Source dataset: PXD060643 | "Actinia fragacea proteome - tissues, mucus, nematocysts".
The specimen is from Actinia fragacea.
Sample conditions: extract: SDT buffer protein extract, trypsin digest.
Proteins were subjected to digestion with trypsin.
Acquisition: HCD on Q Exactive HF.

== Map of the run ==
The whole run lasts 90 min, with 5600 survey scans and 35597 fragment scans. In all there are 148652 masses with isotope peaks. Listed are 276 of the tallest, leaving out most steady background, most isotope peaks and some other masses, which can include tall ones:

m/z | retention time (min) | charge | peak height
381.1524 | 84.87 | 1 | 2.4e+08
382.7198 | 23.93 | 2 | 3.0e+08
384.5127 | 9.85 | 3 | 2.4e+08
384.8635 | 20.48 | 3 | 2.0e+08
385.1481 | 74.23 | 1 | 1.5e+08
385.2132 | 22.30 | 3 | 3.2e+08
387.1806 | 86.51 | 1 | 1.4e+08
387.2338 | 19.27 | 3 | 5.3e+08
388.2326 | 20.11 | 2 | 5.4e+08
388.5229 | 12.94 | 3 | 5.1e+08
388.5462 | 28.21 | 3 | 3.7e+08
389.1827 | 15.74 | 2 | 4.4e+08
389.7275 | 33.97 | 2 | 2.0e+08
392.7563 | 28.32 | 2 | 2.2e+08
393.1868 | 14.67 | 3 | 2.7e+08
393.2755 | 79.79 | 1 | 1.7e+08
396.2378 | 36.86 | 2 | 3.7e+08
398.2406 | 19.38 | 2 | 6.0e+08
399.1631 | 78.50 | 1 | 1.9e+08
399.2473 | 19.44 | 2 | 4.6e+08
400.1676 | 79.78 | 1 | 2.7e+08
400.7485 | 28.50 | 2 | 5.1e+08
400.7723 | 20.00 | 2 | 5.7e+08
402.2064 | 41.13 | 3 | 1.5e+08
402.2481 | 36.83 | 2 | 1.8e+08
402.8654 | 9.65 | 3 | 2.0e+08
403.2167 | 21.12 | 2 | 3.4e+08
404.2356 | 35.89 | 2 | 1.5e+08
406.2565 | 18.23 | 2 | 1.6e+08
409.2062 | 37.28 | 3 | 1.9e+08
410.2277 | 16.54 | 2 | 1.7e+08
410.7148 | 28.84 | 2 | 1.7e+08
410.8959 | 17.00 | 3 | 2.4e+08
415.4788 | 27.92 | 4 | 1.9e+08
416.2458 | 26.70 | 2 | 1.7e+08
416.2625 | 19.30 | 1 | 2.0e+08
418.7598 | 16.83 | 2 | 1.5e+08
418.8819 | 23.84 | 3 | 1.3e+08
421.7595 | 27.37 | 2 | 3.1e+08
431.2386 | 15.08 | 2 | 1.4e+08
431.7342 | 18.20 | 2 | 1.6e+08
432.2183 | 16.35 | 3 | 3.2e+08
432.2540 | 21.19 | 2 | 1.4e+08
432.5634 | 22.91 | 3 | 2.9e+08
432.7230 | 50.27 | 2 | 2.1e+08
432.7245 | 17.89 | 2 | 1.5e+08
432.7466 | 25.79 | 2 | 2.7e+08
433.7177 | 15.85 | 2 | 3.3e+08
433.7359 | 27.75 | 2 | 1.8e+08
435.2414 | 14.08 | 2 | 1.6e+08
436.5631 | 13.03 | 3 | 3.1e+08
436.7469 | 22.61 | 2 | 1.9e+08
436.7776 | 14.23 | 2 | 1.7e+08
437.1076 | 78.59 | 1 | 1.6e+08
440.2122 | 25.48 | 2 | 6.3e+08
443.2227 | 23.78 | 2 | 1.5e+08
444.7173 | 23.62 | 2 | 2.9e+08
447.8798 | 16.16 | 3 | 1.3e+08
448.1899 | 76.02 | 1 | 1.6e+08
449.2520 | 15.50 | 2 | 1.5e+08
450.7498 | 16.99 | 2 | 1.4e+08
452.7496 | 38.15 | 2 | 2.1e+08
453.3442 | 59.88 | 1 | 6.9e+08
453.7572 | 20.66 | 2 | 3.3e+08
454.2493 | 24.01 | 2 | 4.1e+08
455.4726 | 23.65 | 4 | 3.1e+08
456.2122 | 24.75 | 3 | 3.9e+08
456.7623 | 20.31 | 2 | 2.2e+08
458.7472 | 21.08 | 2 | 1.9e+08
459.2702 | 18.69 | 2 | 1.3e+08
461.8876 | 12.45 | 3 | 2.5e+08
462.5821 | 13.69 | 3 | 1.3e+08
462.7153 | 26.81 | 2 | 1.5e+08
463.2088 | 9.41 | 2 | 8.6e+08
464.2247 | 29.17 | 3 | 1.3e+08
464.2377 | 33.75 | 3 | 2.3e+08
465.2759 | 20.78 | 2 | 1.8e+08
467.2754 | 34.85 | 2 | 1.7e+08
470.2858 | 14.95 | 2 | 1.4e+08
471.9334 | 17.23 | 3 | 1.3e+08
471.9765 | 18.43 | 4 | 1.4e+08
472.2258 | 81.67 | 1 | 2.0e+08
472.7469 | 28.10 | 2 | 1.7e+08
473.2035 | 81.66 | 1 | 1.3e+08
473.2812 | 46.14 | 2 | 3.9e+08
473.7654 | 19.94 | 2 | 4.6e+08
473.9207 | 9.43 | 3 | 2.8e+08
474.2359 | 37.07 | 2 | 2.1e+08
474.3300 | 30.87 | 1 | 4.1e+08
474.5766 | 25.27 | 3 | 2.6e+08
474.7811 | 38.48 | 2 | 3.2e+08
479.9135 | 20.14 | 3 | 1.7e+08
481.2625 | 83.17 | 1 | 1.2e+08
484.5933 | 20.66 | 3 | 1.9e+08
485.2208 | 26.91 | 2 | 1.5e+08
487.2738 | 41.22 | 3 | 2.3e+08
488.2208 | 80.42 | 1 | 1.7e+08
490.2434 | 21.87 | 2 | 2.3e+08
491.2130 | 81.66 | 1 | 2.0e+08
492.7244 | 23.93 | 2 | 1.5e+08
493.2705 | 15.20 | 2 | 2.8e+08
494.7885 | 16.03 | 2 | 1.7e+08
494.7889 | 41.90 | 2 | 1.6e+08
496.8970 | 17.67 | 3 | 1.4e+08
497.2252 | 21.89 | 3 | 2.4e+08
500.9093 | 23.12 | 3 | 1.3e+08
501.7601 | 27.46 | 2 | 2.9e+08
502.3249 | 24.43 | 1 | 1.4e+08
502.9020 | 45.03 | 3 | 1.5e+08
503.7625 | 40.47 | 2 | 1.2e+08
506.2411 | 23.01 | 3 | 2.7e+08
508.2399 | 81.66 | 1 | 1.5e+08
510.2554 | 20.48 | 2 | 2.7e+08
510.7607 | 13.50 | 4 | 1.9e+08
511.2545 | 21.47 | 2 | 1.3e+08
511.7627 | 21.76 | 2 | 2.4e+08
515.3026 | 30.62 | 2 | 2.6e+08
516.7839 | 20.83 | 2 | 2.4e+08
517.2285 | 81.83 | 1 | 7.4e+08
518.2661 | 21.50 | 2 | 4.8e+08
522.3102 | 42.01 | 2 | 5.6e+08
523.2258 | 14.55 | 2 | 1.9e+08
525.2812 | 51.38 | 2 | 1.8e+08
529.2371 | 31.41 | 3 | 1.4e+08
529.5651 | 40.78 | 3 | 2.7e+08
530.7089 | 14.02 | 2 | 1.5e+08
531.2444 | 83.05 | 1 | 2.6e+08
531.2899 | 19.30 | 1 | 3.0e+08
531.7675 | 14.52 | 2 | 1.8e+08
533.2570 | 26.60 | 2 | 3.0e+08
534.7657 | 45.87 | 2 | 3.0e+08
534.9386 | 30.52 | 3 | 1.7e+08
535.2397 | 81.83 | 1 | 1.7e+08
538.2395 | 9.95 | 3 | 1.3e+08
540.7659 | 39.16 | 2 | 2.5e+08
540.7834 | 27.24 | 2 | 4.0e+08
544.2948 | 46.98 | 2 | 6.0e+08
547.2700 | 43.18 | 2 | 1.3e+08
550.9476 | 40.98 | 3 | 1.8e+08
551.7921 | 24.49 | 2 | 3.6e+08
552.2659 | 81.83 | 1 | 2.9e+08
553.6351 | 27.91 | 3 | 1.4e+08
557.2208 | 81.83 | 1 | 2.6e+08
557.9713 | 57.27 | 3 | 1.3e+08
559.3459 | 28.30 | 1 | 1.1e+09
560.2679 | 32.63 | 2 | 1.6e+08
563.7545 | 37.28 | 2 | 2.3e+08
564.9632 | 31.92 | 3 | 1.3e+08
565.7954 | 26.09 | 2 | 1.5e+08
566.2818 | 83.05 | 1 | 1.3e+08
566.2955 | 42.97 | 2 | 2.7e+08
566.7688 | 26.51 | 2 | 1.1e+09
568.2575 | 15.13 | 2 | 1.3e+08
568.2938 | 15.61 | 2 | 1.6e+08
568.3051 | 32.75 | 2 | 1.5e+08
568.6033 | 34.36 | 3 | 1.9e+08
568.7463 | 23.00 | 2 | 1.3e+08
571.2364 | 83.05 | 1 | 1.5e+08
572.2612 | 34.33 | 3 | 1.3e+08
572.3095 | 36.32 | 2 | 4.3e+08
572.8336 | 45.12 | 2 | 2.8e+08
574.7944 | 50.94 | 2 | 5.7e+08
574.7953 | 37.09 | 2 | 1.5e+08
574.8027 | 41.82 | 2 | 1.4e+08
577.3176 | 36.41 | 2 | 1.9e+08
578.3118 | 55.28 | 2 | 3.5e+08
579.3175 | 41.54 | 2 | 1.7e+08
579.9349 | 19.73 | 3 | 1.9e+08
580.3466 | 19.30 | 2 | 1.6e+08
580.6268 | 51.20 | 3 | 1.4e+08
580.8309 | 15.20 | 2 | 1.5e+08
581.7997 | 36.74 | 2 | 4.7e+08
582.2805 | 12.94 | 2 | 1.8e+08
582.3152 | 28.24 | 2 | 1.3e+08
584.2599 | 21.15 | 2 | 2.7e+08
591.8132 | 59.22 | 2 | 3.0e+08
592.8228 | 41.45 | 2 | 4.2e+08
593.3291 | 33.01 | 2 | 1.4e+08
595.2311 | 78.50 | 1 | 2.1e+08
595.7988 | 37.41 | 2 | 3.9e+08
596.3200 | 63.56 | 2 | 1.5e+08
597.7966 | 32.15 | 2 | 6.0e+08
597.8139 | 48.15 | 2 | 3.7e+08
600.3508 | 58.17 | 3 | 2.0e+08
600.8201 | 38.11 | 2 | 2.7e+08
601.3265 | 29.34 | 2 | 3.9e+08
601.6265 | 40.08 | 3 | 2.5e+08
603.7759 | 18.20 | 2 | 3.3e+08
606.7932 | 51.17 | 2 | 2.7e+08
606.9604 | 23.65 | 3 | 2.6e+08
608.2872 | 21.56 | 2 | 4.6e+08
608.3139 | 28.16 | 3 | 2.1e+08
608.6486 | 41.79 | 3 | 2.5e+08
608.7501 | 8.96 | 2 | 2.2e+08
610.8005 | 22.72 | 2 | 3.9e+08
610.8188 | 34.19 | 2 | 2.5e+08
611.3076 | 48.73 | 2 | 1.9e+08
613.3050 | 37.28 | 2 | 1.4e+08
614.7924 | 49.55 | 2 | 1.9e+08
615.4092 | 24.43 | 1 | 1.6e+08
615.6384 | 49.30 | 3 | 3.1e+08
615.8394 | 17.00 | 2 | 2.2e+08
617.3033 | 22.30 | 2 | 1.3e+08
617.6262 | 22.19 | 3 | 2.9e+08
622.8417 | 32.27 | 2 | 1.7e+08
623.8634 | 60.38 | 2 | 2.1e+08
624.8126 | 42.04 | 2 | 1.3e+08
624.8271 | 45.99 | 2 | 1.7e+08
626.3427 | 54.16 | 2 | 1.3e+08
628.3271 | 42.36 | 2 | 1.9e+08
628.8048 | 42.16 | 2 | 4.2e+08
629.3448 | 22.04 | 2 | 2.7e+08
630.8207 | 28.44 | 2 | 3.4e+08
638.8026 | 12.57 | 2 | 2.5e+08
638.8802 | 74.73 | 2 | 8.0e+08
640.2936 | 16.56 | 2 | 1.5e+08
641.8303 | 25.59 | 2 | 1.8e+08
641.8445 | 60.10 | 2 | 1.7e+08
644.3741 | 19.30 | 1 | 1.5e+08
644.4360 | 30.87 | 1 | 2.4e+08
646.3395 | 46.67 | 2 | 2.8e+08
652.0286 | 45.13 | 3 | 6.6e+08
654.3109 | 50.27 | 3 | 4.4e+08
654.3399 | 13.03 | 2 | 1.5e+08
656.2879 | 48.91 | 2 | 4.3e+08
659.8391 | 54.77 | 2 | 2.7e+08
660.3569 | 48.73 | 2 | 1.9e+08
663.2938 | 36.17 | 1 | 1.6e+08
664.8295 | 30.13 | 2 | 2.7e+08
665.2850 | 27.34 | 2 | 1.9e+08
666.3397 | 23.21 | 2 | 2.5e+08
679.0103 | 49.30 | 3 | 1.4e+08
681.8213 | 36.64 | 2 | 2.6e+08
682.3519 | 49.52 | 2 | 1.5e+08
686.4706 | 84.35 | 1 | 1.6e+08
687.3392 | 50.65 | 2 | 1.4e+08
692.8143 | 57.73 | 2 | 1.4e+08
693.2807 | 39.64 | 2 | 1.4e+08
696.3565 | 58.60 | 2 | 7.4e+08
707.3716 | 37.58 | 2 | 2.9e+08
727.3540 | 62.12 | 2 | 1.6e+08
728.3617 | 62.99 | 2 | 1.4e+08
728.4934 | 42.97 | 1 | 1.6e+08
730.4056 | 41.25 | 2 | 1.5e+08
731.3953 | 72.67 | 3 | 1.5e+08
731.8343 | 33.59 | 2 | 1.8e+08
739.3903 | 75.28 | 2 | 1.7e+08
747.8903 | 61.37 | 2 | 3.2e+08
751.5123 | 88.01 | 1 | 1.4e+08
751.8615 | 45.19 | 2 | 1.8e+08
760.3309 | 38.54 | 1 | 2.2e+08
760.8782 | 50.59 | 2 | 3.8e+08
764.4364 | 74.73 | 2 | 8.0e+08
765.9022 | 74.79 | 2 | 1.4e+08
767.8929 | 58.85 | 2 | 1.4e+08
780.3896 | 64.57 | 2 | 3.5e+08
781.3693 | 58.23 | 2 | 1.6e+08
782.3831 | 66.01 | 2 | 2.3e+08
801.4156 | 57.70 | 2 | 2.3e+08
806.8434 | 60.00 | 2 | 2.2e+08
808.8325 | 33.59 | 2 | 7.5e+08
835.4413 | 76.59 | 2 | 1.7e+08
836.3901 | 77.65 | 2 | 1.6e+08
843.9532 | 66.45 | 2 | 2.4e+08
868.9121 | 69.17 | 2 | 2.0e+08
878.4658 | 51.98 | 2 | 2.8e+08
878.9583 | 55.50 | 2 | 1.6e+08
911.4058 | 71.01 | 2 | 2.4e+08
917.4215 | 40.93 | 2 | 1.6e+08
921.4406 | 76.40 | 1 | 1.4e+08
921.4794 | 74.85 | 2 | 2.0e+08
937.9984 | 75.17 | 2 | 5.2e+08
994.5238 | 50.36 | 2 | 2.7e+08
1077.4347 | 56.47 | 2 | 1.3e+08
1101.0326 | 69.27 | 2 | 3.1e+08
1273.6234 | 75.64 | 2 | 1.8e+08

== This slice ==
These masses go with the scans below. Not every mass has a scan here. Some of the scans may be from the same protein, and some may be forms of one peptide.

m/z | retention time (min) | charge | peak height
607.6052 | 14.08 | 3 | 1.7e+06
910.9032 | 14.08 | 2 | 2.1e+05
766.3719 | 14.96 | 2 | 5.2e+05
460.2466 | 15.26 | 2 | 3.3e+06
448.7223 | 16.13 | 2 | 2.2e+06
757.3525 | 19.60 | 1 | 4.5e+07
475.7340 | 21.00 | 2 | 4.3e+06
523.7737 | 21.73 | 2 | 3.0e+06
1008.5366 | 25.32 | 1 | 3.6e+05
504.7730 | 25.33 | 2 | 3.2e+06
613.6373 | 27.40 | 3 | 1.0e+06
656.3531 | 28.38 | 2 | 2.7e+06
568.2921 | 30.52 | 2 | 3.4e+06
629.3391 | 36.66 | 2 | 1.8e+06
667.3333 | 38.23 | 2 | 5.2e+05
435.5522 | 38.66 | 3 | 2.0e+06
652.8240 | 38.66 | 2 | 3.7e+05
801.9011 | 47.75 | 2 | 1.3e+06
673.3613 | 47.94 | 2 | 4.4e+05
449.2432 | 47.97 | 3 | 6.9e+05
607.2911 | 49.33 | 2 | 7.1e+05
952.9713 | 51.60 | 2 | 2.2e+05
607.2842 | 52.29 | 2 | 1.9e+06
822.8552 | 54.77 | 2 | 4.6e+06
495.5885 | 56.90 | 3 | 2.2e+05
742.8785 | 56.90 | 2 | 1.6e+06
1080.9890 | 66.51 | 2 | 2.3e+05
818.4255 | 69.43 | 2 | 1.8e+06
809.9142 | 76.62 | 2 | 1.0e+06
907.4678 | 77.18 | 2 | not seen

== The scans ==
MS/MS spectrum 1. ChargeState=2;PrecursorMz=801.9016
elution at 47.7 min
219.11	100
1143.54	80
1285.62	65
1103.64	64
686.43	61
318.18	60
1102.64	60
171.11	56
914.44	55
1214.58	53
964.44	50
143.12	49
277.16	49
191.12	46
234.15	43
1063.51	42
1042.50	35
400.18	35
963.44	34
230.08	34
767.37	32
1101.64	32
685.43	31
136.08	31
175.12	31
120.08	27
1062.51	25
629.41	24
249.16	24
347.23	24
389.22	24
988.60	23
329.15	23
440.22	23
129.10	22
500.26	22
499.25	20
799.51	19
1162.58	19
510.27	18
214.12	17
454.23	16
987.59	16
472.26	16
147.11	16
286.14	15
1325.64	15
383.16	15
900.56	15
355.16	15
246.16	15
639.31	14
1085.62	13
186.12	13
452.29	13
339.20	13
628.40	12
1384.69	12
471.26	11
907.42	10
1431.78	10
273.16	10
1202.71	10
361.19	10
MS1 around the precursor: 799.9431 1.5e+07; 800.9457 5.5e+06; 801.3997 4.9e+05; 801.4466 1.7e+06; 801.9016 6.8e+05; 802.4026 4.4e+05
Proposed sequence: AFIGATQFQETYAR
Conf.: unlikely
Other possibilities: AFIAGTQFQETYAR [unlikely]
These differ by one swap of neighbours.
Annotation under the best match:
120.08 → imm F
136.08 → imm Y
175.12 → y1
191.12 → a2
219.11 → b2
246.16 → y2
318.18 → int(FIG)
389.22 → b4
510.27 → y4
639.31 → y5
767.37 → y6
914.44 → y7
1042.50 → y8
1143.54 → y9
1214.58 → y10
1384.69 → y12

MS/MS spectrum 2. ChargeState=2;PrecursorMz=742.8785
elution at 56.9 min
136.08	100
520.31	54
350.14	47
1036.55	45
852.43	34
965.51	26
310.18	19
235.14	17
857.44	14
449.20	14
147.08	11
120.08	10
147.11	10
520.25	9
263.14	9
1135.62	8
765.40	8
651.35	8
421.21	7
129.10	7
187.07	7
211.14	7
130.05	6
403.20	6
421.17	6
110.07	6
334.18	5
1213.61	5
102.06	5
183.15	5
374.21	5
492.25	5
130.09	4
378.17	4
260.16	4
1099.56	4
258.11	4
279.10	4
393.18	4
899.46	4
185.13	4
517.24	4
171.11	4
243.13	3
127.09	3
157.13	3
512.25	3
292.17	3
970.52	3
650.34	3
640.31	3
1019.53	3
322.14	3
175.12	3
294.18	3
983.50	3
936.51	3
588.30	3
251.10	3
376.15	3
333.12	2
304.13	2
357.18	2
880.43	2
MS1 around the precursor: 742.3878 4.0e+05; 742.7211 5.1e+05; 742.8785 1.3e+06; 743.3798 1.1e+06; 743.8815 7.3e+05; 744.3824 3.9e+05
Proposed sequence: ADYVALSNMPIYK
Conf.: confident
Annotation:
129.10 → y1-H2O
130.09 → y1-NH3
136.08 → imm Y
147.11 → y1
157.13 → int(AL-CO)
171.11 → int(VA)
183.15 → int(PI-CO)
185.13 → int(AL)
187.07 → b2
211.14 → int(PI)
235.14 → int(YV-CO)
251.10 → int(DY-CO)
263.14 → int(YV)
279.10 → int(DY)
292.17 → y2-H2O
310.18 → y2
322.14 → a3
333.12 → int(SNM)
334.18 → int(YVA)
350.14 → b3
374.21 → int(PIY)
378.17 → int(DYV)
421.21 → a4
449.20 → b4
492.25 → a5
520.25 → b5
520.31 → y4
651.35 → y5
765.40 → y6
852.43 → y7
965.51 → y8
1019.53 → y9-NH3
1036.55 → y9
1135.62 → y10

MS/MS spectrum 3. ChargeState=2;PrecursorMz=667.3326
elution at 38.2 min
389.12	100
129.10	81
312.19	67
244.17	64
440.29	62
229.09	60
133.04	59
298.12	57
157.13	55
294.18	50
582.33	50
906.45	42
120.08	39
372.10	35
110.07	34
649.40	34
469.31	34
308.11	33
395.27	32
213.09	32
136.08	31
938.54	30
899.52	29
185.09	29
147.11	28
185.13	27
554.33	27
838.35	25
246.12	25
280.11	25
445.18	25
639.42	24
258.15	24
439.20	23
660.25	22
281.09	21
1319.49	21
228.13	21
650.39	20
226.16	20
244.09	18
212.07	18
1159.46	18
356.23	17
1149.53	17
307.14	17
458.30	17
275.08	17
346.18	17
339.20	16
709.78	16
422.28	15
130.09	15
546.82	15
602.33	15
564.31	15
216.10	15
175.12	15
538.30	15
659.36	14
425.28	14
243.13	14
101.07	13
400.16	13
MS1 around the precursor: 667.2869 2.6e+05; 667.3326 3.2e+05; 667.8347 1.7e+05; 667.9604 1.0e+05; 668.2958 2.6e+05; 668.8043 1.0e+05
Proposed sequence: ALNEGGFQC[+57.0215]IPK
Conf.: probable
Annotation:
101.07 → imm Q
120.08 → imm F
129.10 → y1-H2O
130.09 → y1-NH3
133.04 → imm C(cam)
147.11 → y1
157.13 → a2
185.13 → b2
226.16 → y2-H2O
244.17 → y2
906.45 → y8
1149.53 → y10

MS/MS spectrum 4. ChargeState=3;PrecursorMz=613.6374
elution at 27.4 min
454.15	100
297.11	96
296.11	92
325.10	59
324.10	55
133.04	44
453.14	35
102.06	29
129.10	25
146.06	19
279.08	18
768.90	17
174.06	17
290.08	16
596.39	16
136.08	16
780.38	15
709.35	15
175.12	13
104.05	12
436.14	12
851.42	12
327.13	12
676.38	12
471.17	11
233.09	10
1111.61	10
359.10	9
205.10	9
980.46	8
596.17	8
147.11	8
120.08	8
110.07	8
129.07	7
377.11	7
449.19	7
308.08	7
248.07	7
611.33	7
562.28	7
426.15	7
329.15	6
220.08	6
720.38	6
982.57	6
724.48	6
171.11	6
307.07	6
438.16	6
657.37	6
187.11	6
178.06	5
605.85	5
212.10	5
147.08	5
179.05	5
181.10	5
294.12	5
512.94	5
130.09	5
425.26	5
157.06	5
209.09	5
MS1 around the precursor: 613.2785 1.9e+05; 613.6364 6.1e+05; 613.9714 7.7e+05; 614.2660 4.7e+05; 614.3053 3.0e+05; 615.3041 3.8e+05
Proposed sequence: [+42.0106]-MEPNDVEEEKPRPVK
Conf.: probable
Annotation:
102.06 → imm E
104.05 → imm M
129.10 → y1-H2O
130.09 → y1-NH3
146.06 → a1
147.11 → y1
174.06 → b1
512.94 → y13^3+
596.39 → y5
605.85 → y10^2+
720.38 → y12^2+
724.48 → y6
768.90 → y13^2+
982.57 → y8
1111.61 → y9

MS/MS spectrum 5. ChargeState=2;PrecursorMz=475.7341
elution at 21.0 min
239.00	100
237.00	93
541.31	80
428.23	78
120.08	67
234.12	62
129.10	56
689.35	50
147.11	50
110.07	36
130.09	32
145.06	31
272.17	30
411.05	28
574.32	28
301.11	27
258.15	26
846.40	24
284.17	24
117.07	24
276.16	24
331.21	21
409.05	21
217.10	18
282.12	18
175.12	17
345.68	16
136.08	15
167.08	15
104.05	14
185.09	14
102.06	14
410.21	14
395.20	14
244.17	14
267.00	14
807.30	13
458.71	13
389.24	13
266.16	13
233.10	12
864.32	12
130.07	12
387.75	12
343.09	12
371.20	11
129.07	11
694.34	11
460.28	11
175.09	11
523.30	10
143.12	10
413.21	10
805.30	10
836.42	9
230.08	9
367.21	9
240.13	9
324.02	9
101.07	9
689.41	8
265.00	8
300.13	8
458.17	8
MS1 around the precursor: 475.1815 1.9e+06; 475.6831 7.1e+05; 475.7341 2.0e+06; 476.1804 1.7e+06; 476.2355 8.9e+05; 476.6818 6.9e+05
Proposed sequence: NFDNAIEK
Conf.: confident
Annotation:
102.06 → imm E
120.08 → imm F
129.10 → y1-H2O
130.09 → y1-NH3
147.11 → y1
234.12 → a2
258.15 → y2-H2O
276.16 → y2
301.11 → int(DNA)
389.24 → y3
460.28 → y4
574.32 → y5
689.35 → y6
836.42 → y7

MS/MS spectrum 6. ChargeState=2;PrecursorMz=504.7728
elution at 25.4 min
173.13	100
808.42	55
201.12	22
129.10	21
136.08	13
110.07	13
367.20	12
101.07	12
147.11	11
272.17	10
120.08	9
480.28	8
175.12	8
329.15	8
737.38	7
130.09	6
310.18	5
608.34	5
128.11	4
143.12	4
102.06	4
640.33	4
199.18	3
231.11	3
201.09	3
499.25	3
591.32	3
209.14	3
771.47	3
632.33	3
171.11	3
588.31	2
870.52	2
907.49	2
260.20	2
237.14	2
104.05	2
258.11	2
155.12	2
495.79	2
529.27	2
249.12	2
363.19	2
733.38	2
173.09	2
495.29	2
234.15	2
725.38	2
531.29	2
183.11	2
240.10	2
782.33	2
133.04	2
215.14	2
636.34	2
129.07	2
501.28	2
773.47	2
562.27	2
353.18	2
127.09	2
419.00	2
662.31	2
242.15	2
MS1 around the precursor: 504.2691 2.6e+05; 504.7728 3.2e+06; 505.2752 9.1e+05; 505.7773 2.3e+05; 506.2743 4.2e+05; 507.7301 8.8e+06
Proposed sequence: TVAEQLGYK
Conf.: confident
Annotation:
101.07 → imm Q
102.06 → imm E
129.10 → y1-H2O
130.09 → y1-NH3
136.08 → imm Y
143.12 → int(VA-CO)
147.11 → y1
171.11 → int(VA)
173.09 → int(AE-CO)
173.13 → a2
183.11 → b2-H2O
201.09 → int(AE)
201.12 → b2
240.10 → int(EQ-H2O)
242.15 → int(QL)
258.11 → int(EQ)
310.18 → y2
329.15 → int(AEQ)
367.20 → y3
480.28 → y4
591.32 → y5-NH3
608.34 → y5
737.38 → y6
808.42 → y7
907.49 → y8

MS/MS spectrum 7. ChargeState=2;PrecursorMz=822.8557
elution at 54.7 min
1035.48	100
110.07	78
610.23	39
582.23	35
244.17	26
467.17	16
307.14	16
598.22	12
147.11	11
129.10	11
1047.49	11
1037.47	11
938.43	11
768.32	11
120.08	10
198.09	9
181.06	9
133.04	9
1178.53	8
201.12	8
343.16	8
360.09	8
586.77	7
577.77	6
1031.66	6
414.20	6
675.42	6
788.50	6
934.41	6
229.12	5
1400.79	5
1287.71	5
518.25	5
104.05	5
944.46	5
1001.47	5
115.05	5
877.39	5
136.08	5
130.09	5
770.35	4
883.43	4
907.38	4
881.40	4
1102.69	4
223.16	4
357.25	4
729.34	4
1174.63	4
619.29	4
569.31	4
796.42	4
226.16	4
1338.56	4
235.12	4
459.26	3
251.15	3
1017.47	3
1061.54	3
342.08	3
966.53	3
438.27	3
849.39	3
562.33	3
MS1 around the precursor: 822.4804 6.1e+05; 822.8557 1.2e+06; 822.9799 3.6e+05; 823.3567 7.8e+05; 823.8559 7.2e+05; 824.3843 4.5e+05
Proposed sequence: C[+39.9949]SELHPGLGLMC[+57.0215]C[+57.0215]K
Conf.: likely
Annotation:
104.05 → imm M
110.07 → imm H
129.10 → y1-H2O
130.09 → y1-NH3
133.04 → imm C(cam)
147.11 → y1
223.16 → int(LH-CO)
235.12 → int(HP)
251.15 → int(LH)
307.14 → y2
342.08 → b3-H2O
360.09 → b3
438.27 → int(PGLGL)
467.17 → y3
518.25 → y9^2+
569.31 → int(PGLGLM)
582.23 → a5
586.77 → y10^2+
598.22 → y4
610.23 → b5
768.32 → y6
849.39 → a8
877.39 → b8
881.40 → y7
934.41 → b9
938.43 → y8
1035.48 → y9
1047.49 → b10
1178.53 → b11
1338.56 → b12

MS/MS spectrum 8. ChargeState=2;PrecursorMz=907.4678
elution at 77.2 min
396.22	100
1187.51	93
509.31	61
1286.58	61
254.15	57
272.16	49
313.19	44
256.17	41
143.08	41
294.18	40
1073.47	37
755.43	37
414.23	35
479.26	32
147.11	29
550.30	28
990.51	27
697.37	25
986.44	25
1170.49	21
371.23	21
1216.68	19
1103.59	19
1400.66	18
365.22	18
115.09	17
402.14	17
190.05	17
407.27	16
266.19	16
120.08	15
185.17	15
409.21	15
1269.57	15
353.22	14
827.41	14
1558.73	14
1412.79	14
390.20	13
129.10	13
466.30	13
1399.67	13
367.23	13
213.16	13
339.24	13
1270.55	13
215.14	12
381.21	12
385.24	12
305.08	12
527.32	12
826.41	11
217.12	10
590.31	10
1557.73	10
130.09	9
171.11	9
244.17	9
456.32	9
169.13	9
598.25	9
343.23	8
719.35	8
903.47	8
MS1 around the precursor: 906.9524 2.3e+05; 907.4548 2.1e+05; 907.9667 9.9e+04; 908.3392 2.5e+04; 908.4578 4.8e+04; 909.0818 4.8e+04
Proposed sequence: [+42.0106]-M[+15.9949]DPPVLLSALESINEK
Conf.: confident
Annotation:
129.10 → y1-H2O
130.09 → y1-NH3
147.11 → y1
190.05 → b1
305.08 → b2
390.20 → y3
402.14 → b3
590.31 → y5
598.25 → b5
719.35 → y6
755.43 → y14^2+
903.47 → y8
990.51 → y9
1103.59 → y10
1216.68 → y11
1412.79 → y13

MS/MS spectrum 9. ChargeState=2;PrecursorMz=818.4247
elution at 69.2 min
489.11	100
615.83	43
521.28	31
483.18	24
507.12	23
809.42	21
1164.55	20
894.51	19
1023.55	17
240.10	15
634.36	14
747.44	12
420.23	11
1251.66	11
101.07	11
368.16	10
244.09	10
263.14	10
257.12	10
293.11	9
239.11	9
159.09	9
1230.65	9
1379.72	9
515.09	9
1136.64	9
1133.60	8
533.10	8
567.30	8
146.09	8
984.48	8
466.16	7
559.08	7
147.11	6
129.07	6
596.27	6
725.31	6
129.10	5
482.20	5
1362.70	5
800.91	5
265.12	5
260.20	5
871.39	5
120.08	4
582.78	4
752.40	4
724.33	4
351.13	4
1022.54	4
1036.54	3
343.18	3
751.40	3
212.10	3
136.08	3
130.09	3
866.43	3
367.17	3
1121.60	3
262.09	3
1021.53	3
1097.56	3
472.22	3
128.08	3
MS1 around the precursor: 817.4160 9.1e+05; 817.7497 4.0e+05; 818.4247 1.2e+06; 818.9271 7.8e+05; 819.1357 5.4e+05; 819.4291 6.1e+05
Proposed sequence: QQQDLEFLITC[+57.0215]IK
Conf.: confident
Annotation:
101.07 → a1
120.08 → imm F
129.10 → y1-H2O
130.09 → y1-NH3
147.11 → y1
239.11 → b2-H2O
240.10 → b2-NH3
244.09 → int(QD)
257.12 → b2
260.20 → y2
262.09 → int(TC[+57.0215])
367.17 → b3-H2O
368.16 → b3-NH3
420.23 → y3
482.20 → b4-H2O
483.18 → b4-NH3
521.28 → y4
596.27 → b5-NH3
634.36 → y5
724.33 → b6-H2O
725.31 → b6-NH3
747.44 → y6
809.42 → precursor-H2O^2+
871.39 → b7-H2O
894.51 → y7
984.48 → b8-H2O
1023.55 → y8
1097.56 → b9-H2O
1136.64 → y9
1251.66 → y10
1362.70 → y11-NH3
1379.72 → y11

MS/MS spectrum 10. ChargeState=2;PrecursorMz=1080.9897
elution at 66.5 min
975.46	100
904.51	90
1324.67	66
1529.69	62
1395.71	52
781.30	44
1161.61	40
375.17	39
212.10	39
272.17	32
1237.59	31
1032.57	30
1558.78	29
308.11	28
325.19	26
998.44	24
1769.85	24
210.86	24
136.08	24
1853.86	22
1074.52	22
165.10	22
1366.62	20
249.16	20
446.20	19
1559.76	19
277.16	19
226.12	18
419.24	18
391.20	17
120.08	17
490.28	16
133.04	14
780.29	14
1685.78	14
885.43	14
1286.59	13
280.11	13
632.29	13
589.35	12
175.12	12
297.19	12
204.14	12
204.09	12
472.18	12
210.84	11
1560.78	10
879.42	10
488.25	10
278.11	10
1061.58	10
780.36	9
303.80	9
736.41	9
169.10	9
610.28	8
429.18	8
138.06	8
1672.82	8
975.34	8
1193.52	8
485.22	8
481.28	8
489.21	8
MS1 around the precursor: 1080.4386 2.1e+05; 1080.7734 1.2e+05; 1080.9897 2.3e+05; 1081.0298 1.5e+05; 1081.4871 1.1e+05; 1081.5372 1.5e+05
Proposed sequence: FC[+57.0215]PAGVYEYVPLESGEGMR
Conf.: probable
Annotation:
120.08 → imm F
133.04 → imm C(cam)
136.08 → imm Y
175.12 → y1
226.12 → int(PAG)
280.11 → a2
308.11 → b2
325.19 → int(PAGV)
391.20 → int(AGVY)
488.25 → int(PAGVY)
632.29 → b6
975.46 → y9
998.44 → y18-H2O^2+
1074.52 → y10
1237.59 → y11
1366.62 → y12
1529.69 → y13
1685.78 → y15
1853.86 → y17

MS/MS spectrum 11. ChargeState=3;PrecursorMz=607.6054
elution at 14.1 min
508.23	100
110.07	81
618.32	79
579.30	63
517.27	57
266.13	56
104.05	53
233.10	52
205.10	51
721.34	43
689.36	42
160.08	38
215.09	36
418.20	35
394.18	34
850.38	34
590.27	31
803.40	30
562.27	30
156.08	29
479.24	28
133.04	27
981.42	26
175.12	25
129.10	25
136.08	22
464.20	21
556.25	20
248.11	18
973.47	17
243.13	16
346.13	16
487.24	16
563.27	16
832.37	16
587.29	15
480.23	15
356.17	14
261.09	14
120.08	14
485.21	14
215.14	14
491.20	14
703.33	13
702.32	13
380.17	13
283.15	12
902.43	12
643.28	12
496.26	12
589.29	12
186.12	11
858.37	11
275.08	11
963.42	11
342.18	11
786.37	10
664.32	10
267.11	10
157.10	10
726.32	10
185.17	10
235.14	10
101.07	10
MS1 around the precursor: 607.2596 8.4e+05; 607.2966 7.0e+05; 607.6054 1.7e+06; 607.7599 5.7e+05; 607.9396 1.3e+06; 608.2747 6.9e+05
Proposed sequence: FAHEASTNC[+57.0215]NATVNER
Conf.: confident
Annotation:
110.07 → imm H
120.08 → imm F
133.04 → imm C(cam)
175.12 → y1
356.17 → b3
418.20 → y3
485.21 → b4
517.27 → y4
556.25 → b5
618.32 → y5
643.28 → b6
689.36 → y6
726.32 → b7-H2O
786.37 → y7-NH3
803.40 → y7
858.37 → b8

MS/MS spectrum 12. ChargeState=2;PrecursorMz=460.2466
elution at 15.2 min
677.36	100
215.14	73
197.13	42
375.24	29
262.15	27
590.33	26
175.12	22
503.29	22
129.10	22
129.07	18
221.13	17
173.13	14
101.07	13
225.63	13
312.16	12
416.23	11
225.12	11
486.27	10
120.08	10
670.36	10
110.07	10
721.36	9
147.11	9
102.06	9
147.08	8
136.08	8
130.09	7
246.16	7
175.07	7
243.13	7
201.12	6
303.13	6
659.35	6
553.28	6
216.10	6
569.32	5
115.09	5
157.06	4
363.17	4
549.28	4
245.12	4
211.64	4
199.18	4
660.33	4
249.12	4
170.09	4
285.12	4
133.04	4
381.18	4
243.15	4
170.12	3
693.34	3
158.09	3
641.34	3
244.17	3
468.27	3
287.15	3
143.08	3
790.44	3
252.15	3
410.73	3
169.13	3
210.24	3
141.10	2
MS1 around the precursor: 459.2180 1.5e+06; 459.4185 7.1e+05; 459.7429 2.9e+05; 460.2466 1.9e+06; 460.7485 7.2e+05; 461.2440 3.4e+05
Proposed sequence: EISSQISR
Conf.: confident
Annotation:
101.07 → imm Q
102.06 → a1
147.08 → int(SS-CO)
157.06 → int(SS-H2O)
158.09 → y1-NH3
173.13 → int(IS-CO)
175.07 → int(SS)
175.12 → y1
201.12 → int(IS)
215.14 → a2
216.10 → int(SQ)
225.12 → b2-H2O
243.13 → b2
243.15 → y4-H2O^2+
245.12 → y2-NH3
252.15 → y4^2+
262.15 → y2
285.12 → int(SSQ-H2O)
287.15 → y5-NH3^2+
303.13 → int(SSQ)
312.16 → b3-H2O
375.24 → y3
486.27 → y4-NH3
503.29 → y4
590.33 → y5
659.35 → y6-H2O
660.33 → y6-NH3
677.36 → y6
790.44 → y7

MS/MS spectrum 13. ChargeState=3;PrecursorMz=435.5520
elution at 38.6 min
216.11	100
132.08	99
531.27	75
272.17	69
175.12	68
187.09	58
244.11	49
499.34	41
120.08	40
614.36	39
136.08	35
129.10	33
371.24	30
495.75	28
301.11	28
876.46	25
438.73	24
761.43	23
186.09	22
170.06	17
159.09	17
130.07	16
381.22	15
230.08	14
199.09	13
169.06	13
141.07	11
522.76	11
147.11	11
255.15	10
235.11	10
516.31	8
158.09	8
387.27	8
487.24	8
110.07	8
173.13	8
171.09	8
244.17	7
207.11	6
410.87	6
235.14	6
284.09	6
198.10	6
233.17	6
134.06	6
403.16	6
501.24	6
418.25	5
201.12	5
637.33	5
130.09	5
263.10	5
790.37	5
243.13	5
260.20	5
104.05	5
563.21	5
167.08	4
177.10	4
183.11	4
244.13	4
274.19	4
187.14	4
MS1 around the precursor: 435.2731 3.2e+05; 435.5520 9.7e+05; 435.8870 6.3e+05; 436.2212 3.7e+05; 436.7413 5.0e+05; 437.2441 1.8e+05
Proposed sequence: GWANDFDKVPR
Conf.: confident
Annotation:
120.08 → imm F
158.09 → y1-NH3
159.09 → imm W
175.12 → y1
186.09 → int(AN)
216.11 → a2
230.08 → int(ND)
235.11 → int(DF-CO)
244.11 → b2
244.13 → int(DK)
255.15 → y2-NH3
263.10 → int(DF)
272.17 → y2
301.11 → int(AND)
371.24 → y3
381.22 → y6^2+
438.73 → y7^2+
487.24 → y8-NH3^2+
495.75 → y8^2+
499.34 → y4
522.76 → y9-NH3^2+
531.27 → y9^2+
614.36 → y5
761.43 → y6
876.46 → y7

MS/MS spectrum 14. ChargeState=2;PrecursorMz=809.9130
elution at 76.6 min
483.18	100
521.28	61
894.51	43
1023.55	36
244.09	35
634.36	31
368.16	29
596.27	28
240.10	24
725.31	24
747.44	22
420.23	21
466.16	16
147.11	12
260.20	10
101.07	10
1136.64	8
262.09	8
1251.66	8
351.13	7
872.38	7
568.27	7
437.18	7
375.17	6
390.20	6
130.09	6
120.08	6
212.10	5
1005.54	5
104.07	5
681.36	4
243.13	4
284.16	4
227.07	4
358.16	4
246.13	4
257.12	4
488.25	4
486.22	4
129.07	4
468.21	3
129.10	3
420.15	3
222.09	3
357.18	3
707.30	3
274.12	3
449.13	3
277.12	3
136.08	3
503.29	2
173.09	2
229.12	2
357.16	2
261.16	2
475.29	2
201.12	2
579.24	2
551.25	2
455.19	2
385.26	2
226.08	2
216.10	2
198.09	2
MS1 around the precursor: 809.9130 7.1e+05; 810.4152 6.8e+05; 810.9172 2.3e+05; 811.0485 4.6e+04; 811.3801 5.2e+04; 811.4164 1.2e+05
Compared with scan 9, this peptide measures about 17.02 Da lighter. The peaks in common include that scan's y3, y4, y5, y6, y7, y8, y9 and y10. Shifted by that mass: scan 9's b2 to 240.10.
Proposed sequence: [-17.0265]-QQQDLEFLITC[+57.0215]IK
Conf.: confident
Annotation:
101.07 → imm Q
120.08 → imm F
129.10 → y1-H2O
130.09 → y1-NH3
147.11 → y1
201.12 → int(DL-CO)
212.10 → a2
216.10 → int(QD-CO)
222.09 → b2-H2O
229.12 → int(DL)
240.10 → b2
243.13 → int(LE)
244.09 → int(QD)
246.13 → int(C[+57.0215]I-CO)
257.12 → int(QQ)
260.20 → y2
261.16 → int(FL)
262.09 → int(TC[+57.0215])
274.12 → int(C[+57.0215]I)
277.12 → int(EF)
351.13 → b3-NH3
357.16 → int(ITC[+57.0215]-H2O)
358.16 → int(DLE)
368.16 → b3
375.17 → int(ITC[+57.0215])
390.20 → int(LEF)
420.23 → y3
455.19 → a4
466.16 → b4-NH3
475.29 → int(FLIT)
483.18 → b4
486.22 → int(QDLE)
488.25 → int(LITC[+57.0215])
503.29 → int(LEFL)
521.28 → y4
568.27 → a5
579.24 → b5-NH3
596.27 → b5
634.36 → y5
681.36 → y11-H2O^2+
707.30 → b6-H2O
725.31 → b6
747.44 → y6
872.38 → b7
894.51 → y7
1005.54 → y8-H2O
1023.55 → y8
1136.64 → y9
1251.66 → y10

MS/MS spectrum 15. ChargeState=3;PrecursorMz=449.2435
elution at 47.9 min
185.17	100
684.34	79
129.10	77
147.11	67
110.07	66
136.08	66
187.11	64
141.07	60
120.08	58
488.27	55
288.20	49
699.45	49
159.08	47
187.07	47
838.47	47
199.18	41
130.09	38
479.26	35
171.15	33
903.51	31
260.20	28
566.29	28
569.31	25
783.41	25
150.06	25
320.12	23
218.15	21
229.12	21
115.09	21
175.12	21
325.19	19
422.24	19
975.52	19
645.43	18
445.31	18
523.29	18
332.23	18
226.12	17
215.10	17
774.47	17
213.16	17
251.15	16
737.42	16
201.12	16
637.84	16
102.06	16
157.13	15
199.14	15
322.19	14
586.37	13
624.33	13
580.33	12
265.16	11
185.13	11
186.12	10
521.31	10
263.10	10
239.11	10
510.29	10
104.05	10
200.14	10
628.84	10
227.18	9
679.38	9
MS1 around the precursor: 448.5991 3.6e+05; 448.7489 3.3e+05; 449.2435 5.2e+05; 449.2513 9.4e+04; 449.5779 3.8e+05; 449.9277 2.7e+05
Proposed sequence: ADALHTLNSYLK
Conf.: confident
Annotation:
110.07 → imm H
129.10 → y1-H2O
130.09 → y1-NH3
136.08 → imm Y
147.11 → y1
159.08 → a2
187.07 → b2
260.20 → y2
322.19 → int(ALH)
479.26 → y8-H2O^2+
488.27 → y8^2+
510.29 → y4
580.33 → y10^2+
624.33 → y5
628.84 → y11-H2O^2+
637.84 → y11^2+
737.42 → y6
838.47 → y7
975.52 → y8

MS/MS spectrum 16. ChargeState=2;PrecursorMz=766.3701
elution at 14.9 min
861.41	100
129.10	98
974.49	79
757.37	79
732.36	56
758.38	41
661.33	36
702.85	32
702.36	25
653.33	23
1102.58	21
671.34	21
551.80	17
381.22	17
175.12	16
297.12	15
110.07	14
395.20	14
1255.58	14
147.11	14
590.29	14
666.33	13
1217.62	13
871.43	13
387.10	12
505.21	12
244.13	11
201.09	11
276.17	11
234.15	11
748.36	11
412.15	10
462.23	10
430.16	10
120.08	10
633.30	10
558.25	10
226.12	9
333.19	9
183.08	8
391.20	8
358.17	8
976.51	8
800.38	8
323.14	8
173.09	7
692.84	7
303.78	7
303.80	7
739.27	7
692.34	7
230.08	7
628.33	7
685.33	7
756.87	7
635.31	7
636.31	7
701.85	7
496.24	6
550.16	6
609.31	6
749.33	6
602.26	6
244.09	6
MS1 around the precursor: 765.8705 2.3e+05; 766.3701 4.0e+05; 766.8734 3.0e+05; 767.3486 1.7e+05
Proposed sequence: EANDKLEAAQEASR
Conf.: confident
Annotation:
173.09 → a2
175.12 → y1
183.08 → b2-H2O
201.09 → b2
230.08 → int(ND)
244.13 → int(DK)
297.12 → b3-H2O
333.19 → y3
358.17 → y7-NH3^2+
412.15 → b4-H2O
430.16 → b4
462.23 → y4
551.80 → y10^2+
558.25 → b5
590.29 → y5
609.31 → y11^2+
653.33 → b6-H2O
661.33 → y6
666.33 → y12^2+
671.34 → b6
692.84 → y13-H2O^2+
701.85 → y13^2+
732.36 → y7
757.37 → precursor-H2O^2+
800.38 → b7
861.41 → y8
871.43 → b8
974.49 → y9
1102.58 → y10
1217.62 → y11

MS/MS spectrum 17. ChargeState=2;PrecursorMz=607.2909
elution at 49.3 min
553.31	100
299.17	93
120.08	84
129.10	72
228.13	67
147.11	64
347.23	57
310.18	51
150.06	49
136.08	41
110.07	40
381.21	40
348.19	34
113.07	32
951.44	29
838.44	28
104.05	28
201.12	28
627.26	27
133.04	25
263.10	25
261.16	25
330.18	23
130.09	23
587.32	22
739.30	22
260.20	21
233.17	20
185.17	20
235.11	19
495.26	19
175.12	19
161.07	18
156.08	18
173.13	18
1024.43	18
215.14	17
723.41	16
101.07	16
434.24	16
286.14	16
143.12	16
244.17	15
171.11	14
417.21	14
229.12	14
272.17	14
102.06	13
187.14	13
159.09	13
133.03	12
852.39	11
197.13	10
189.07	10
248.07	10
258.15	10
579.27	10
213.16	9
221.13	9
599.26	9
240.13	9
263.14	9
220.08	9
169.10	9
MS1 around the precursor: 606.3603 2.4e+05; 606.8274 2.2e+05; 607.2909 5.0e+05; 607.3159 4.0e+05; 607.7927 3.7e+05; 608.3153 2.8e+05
Proposed sequence: C[+57.0215]SELHPGLGLM
Conf.: possible
Annotation:
102.06 → imm E
104.05 → imm M
110.07 → imm H
133.04 → a1
150.06 → y1
220.08 → a2
248.07 → b2
263.14 → y2
587.32 → y6
599.26 → a5
627.26 → b5
951.44 → b9

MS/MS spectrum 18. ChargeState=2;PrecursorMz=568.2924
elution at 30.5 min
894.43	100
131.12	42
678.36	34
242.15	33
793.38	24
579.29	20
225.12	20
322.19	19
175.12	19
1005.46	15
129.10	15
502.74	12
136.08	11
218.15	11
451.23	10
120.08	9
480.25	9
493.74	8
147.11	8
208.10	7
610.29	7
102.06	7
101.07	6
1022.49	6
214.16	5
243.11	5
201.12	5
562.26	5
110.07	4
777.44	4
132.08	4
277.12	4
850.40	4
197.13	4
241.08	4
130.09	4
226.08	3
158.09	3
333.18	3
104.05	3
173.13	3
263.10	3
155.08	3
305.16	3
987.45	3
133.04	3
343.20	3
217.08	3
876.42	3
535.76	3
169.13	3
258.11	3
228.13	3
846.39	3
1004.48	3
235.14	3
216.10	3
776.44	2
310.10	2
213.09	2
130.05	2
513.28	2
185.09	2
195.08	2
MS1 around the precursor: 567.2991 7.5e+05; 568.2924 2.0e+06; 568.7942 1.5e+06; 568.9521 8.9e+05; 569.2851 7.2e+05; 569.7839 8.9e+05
Proposed sequence: LQTDVQEFR
Conf.: confident
Annotation:
101.07 → imm Q
102.06 → imm E
120.08 → imm F
158.09 → y1-NH3
175.12 → y1
214.16 → a2
217.08 → int(TD)
225.12 → b2-NH3
228.13 → int(VQ)
242.15 → b2
258.11 → int(QE)
277.12 → int(EF)
305.16 → y2-NH3
322.19 → y2
343.20 → b3
451.23 → y3
502.74 → y8-H2O^2+
562.26 → y4-NH3
579.29 → y4
678.36 → y5
793.38 → y6
876.42 → y7-H2O
894.43 → y7
1004.48 → y8-H2O
1005.46 → y8-NH3
1022.49 → y8

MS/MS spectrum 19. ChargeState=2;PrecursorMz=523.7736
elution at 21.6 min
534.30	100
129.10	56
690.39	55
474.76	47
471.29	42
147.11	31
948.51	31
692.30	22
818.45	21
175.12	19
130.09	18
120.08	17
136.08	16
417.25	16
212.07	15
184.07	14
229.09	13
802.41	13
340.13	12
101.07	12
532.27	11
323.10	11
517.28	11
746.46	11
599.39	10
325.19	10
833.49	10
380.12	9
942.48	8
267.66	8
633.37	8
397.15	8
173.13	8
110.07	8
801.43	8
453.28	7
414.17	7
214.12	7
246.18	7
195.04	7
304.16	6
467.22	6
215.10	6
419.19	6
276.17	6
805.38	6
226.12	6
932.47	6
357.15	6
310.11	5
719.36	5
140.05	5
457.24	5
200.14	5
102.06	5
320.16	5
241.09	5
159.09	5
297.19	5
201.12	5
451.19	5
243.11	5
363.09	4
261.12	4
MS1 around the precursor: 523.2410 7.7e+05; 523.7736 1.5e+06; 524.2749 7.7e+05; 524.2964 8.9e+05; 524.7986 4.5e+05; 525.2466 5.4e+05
Proposed sequence: NNQGVPYVR
Conf.: confident
Annotation:
101.07 → imm Q
136.08 → imm Y
175.12 → y1
212.07 → b2-NH3
229.09 → b2
267.66 → y4^2+
340.13 → b3-NH3
357.15 → b3
397.15 → b4-NH3
414.17 → b4
517.28 → y4-NH3
534.30 → y4
633.37 → y5
690.39 → y6
801.43 → y7-NH3
818.45 → y7

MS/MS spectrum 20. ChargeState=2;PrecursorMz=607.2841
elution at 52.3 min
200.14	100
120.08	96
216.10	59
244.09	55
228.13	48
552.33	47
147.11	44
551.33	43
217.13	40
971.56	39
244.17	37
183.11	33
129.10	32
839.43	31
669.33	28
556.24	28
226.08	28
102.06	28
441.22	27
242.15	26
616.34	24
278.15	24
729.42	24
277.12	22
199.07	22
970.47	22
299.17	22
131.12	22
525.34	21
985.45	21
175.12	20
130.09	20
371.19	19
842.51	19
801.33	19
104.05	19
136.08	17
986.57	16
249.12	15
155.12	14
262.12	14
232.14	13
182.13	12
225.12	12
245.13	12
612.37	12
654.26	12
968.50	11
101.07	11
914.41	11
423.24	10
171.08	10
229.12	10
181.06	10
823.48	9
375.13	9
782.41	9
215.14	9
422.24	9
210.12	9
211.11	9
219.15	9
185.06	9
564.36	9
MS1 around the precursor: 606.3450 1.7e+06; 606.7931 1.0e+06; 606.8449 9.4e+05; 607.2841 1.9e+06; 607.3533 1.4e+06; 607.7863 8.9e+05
Proposed sequence: NEMGIIDYMK
Conf.: confident
Annotation:
102.06 → imm E
104.05 → imm M
129.10 → y1-H2O
130.09 → y1-NH3
136.08 → imm Y
147.11 → y1
216.10 → a2
226.08 → b2-H2O
244.09 → b2
278.15 → y2
375.13 → b3
441.22 → y3
556.24 → y4
669.33 → y5
782.41 → y6
839.43 → y7
970.47 → y8

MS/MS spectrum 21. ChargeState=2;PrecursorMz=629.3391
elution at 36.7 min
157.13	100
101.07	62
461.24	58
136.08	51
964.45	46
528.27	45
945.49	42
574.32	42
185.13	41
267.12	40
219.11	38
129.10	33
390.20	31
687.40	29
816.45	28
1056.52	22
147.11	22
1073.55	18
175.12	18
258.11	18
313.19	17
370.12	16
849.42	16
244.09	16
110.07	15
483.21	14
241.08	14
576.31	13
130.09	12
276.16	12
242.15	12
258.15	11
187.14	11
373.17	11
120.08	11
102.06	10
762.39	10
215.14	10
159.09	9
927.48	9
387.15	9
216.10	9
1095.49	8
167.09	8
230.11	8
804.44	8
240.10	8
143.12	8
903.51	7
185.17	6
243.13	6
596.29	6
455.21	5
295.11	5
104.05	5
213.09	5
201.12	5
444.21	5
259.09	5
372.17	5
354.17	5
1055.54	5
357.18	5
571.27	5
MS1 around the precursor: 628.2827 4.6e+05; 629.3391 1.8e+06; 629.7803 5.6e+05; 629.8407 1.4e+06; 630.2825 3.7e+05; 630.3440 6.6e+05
Proposed sequence: ALQEELLANEK
Conf.: confident
Annotation:
101.07 → imm Q
102.06 → imm E
129.10 → y1-H2O
130.09 → y1-NH3
147.11 → y1
157.13 → a2
185.13 → b2
215.14 → int(EL-CO)
216.10 → int(NE-CO)
230.11 → int(QE-CO)
240.10 → int(QE-H2O)
241.08 → int(EE-H2O)
242.15 → int(LQ)
243.13 → int(EL)
244.09 → int(NE)
258.11 → int(QE)
258.15 → y2-H2O
259.09 → int(EE)
276.16 → y2
313.19 → b3
354.17 → int(EEL-H2O)
372.17 → int(EEL)
373.17 → y3-NH3
387.15 → int(QEE)
390.20 → y3
444.21 → y4-NH3
461.24 → y4
528.27 → y9-H2O^2+
571.27 → b5
574.32 → y5
687.40 → y6
816.45 → y7
927.48 → y8-H2O
945.49 → y8
1055.54 → y9-H2O
1056.52 → y9-NH3
1073.55 → y9
Probably co-isolated: YMDSWNTVSR (2+), giving y1 175.12, b2 295.11, y5 576.31, y6 762.39, y7 849.42, y8 964.45, y9 1095.49

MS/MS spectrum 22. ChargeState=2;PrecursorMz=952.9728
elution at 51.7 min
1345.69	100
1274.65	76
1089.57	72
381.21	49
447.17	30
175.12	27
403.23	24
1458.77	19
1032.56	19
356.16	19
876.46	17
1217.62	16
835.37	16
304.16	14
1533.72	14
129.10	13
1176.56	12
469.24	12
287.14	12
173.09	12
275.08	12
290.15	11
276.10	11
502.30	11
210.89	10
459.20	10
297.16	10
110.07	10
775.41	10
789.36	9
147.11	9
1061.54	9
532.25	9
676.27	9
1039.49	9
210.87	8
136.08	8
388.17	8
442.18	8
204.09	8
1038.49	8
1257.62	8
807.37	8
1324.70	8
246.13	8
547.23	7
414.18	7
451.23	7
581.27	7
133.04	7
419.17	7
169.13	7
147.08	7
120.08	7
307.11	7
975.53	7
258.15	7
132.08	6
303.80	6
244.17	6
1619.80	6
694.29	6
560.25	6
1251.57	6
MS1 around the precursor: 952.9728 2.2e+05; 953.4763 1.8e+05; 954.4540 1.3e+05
Proposed sequence: TANC[+57.0215]IAGQGGVTC[+57.0215]LVLDR
Conf.: confident
Annotation:
133.04 → imm C(cam)
173.09 → b2
175.12 → y1
258.15 → int(GVT)
275.08 → int(NC[+57.0215])
287.14 → b3
290.15 → y2
388.17 → int(NC[+57.0215]I)
403.23 → y3
419.17 → a4
447.17 → b4
459.20 → int(ANC[+57.0215]I)
502.30 → y4
532.25 → a5
560.25 → b5
775.41 → y6
876.46 → y7
975.53 → y8
1032.56 → y9
1089.57 → y10
1217.62 → y11
1257.62 → y12-NH3
1274.65 → y12
1345.69 → y13
1458.77 → y14

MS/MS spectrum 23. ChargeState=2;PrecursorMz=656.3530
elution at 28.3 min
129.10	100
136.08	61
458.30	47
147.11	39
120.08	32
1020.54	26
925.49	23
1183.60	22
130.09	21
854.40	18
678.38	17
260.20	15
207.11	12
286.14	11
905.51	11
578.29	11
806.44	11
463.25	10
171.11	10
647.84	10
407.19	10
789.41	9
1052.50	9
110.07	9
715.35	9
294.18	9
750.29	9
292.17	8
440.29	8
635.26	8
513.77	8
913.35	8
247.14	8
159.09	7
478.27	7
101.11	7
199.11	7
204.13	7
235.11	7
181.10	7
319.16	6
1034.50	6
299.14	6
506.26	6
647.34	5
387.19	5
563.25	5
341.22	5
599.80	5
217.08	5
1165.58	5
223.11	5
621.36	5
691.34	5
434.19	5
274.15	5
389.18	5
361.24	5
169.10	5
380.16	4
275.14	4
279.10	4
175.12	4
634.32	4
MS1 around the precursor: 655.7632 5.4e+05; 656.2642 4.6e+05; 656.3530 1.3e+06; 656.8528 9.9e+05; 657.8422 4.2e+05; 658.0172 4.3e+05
Proposed sequence: KYDVQGYPTLK
Conf.: confident
Annotation:
101.11 → a1
129.10 → y1-H2O
130.09 → y1-NH3
136.08 → imm Y
147.11 → y1
181.10 → int(PT-H2O)
199.11 → int(PT)
260.20 → y2
274.15 → b2-H2O
275.14 → b2-NH3
279.10 → int(YD)
292.17 → b2
361.24 → y3
389.18 → b3-H2O
407.19 → b3
440.29 → y4-H2O
458.30 → y4
478.27 → a4
506.26 → b4
621.36 → y5
634.32 → b5
647.34 → precursor-H2O^2+
647.84 → precursor-NH3^2+
678.38 → y6
691.34 → b6
789.41 → y7-NH3
806.44 → y7
854.40 → b7
905.51 → y8
1020.54 → y9
1034.50 → b9-H2O
1052.50 → b9
1165.58 → b10
1183.60 → y10
Probably co-isolated: LGDTPLHSASWK (2+), giving b2 171.11, b3 286.14, b4 387.19, y5 578.29, y6 715.35, y8 925.49

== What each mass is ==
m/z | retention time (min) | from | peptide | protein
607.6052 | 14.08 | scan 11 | FAHEASTNC[+57.0215]NATVNER | IST1 homolog (A0A6P8I2R3)
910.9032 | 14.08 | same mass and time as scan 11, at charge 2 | FAHEASTNC[+57.0215]NATVNER | IST1 homolog (A0A6P8I2R3)
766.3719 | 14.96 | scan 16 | EANDKLEAAQEASR | Switch-associated protein 70-like (A0A6P8IQN5)
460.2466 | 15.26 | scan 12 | EISSQISR | Uncharacterized protein LOC116297536 (A0A6P8I1H7)
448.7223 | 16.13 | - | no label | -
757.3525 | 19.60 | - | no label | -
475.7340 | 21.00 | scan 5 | NFDNAIEK | Protein disulfide-isomerase (A0A6P8IJX6)
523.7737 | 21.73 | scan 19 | NNQGVPYVR | Uncharacterized protein LOC116297536 (A0A6P8I1H7)
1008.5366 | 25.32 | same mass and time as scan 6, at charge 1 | TVAEQLGYK | IST1 homolog (A0A6P8I2R3)
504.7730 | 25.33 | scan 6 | TVAEQLGYK | IST1 homolog (A0A6P8I2R3)
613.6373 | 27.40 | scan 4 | [+42.0106]-MEPNDVEEEKPRPVK | Switch-associated protein 70-like (A0A6P8IQN5)
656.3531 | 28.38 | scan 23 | KYDVQGYPTLK | Protein disulfide-isomerase (A0A6P8IJX6)
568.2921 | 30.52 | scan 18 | LQTDVQEFR | IST1 homolog (A0A6P8I2R3)
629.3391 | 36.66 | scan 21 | ALQEELLANEK | Switch-associated protein 70-like (A0A6P8IQN5)
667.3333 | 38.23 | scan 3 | ALNEGGFQC[+57.0215]IPK | Electron transfer flavoprotein-ubiquinone oxidoreductase (A0A6P8H0X8)
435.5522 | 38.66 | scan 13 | GWANDFDKVPR | Uncharacterized protein LOC116297536 (A0A6P8I1H7)
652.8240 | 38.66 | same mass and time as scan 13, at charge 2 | GWANDFDKVPR | Uncharacterized protein LOC116297536 (A0A6P8I1H7)
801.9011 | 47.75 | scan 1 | AFIGATQFQETYAR (only a guess) | -
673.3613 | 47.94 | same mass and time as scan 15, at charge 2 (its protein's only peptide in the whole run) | ADALHTLNSYLK | Aminoacyl tRNA synthase complex-interacting multifunctional protein 2-like (A0A6P8HPA5) (rests on one peptide)
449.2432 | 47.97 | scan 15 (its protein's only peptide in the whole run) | ADALHTLNSYLK | Aminoacyl tRNA synthase complex-interacting multifunctional protein 2-like (A0A6P8HPA5) (rests on one peptide)
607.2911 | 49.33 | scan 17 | C[+57.0215]SELHPGLGLM (only a guess) | Uncharacterized protein LOC116308182 (A0A6P8J442), if the peptide is right
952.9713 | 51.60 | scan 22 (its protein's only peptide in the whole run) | TANC[+57.0215]IAGQGGVTC[+57.0215]LVLDR | cGMP-dependent protein kinase (A0A6P8H8D0) (rests on one peptide)
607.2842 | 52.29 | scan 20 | NEMGIIDYMK | Protein disulfide-isomerase (A0A6P8IJX6)
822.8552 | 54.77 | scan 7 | C[+39.9949]SELHPGLGLMC[+57.0215]C[+57.0215]K (uncertain) | Uncharacterized protein LOC116308182 (A0A6P8J442), if the peptide is right
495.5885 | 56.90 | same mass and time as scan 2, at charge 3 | ADYVALSNMPIYK | Aminopeptidase (A0A6P8H0U5)
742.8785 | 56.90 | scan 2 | ADYVALSNMPIYK | Aminopeptidase (A0A6P8H0U5)
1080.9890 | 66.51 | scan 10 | FC[+57.0215]PAGVYEYVPLESGEGMR | Electron transfer flavoprotein-ubiquinone oxidoreductase (A0A6P8H0X8)
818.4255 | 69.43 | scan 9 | QQQDLEFLITC[+57.0215]IK | Uncharacterized protein LOC116297536 (A0A6P8I1H7)
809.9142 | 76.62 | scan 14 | [-17.0265]-QQQDLEFLITC[+57.0215]IK | Uncharacterized protein LOC116297536 (A0A6P8I1H7)
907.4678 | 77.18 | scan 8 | [+42.0106]-M[+15.9949]DPPVLLSALESINEK | Uncharacterized protein LOC116297536 (A0A6P8I1H7)

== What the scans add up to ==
- Scans 3 and 10: 2 peptides of Electron transfer flavoprotein-ubiquinone oxidoreductase (LOC116286884, A0A6P8H0X8, Actinia tenebrosa). These scans cover residues 361-372 and 556-574 of its 613 residues.
- Scans 4, 16 and 21: 3 peptides of Switch-associated protein 70-like (LOC116303334, A0A6P8IQN5, Actinia tenebrosa). These scans cover residues 1-15, 421-431 and 492-505 of its 848 residues.
- Scans 5, 20 and 23: 3 peptides of Protein disulfide-isomerase (LOC116301764, A0A6P8IJX6, Actinia tenebrosa). These scans cover residues 69-76, 154-163 and 244-254 of its 641 residues.
- Scans 6, 11 and 18: 3 peptides of IST1 homolog (LOC116295470, A0A6P8I2R3, Actinia tenebrosa). These scans cover residues 110-127 and 132-147 of its 354 residues.
- Scans 8, 9, 12, 13, 14 and 19: 5 peptides of Uncharacterized protein LOC116297536 (LOC116297536, A0A6P8I1H7, Actinia tenebrosa). These scans cover residues 1-16, 47-79 and 83-90 of its 167 residues.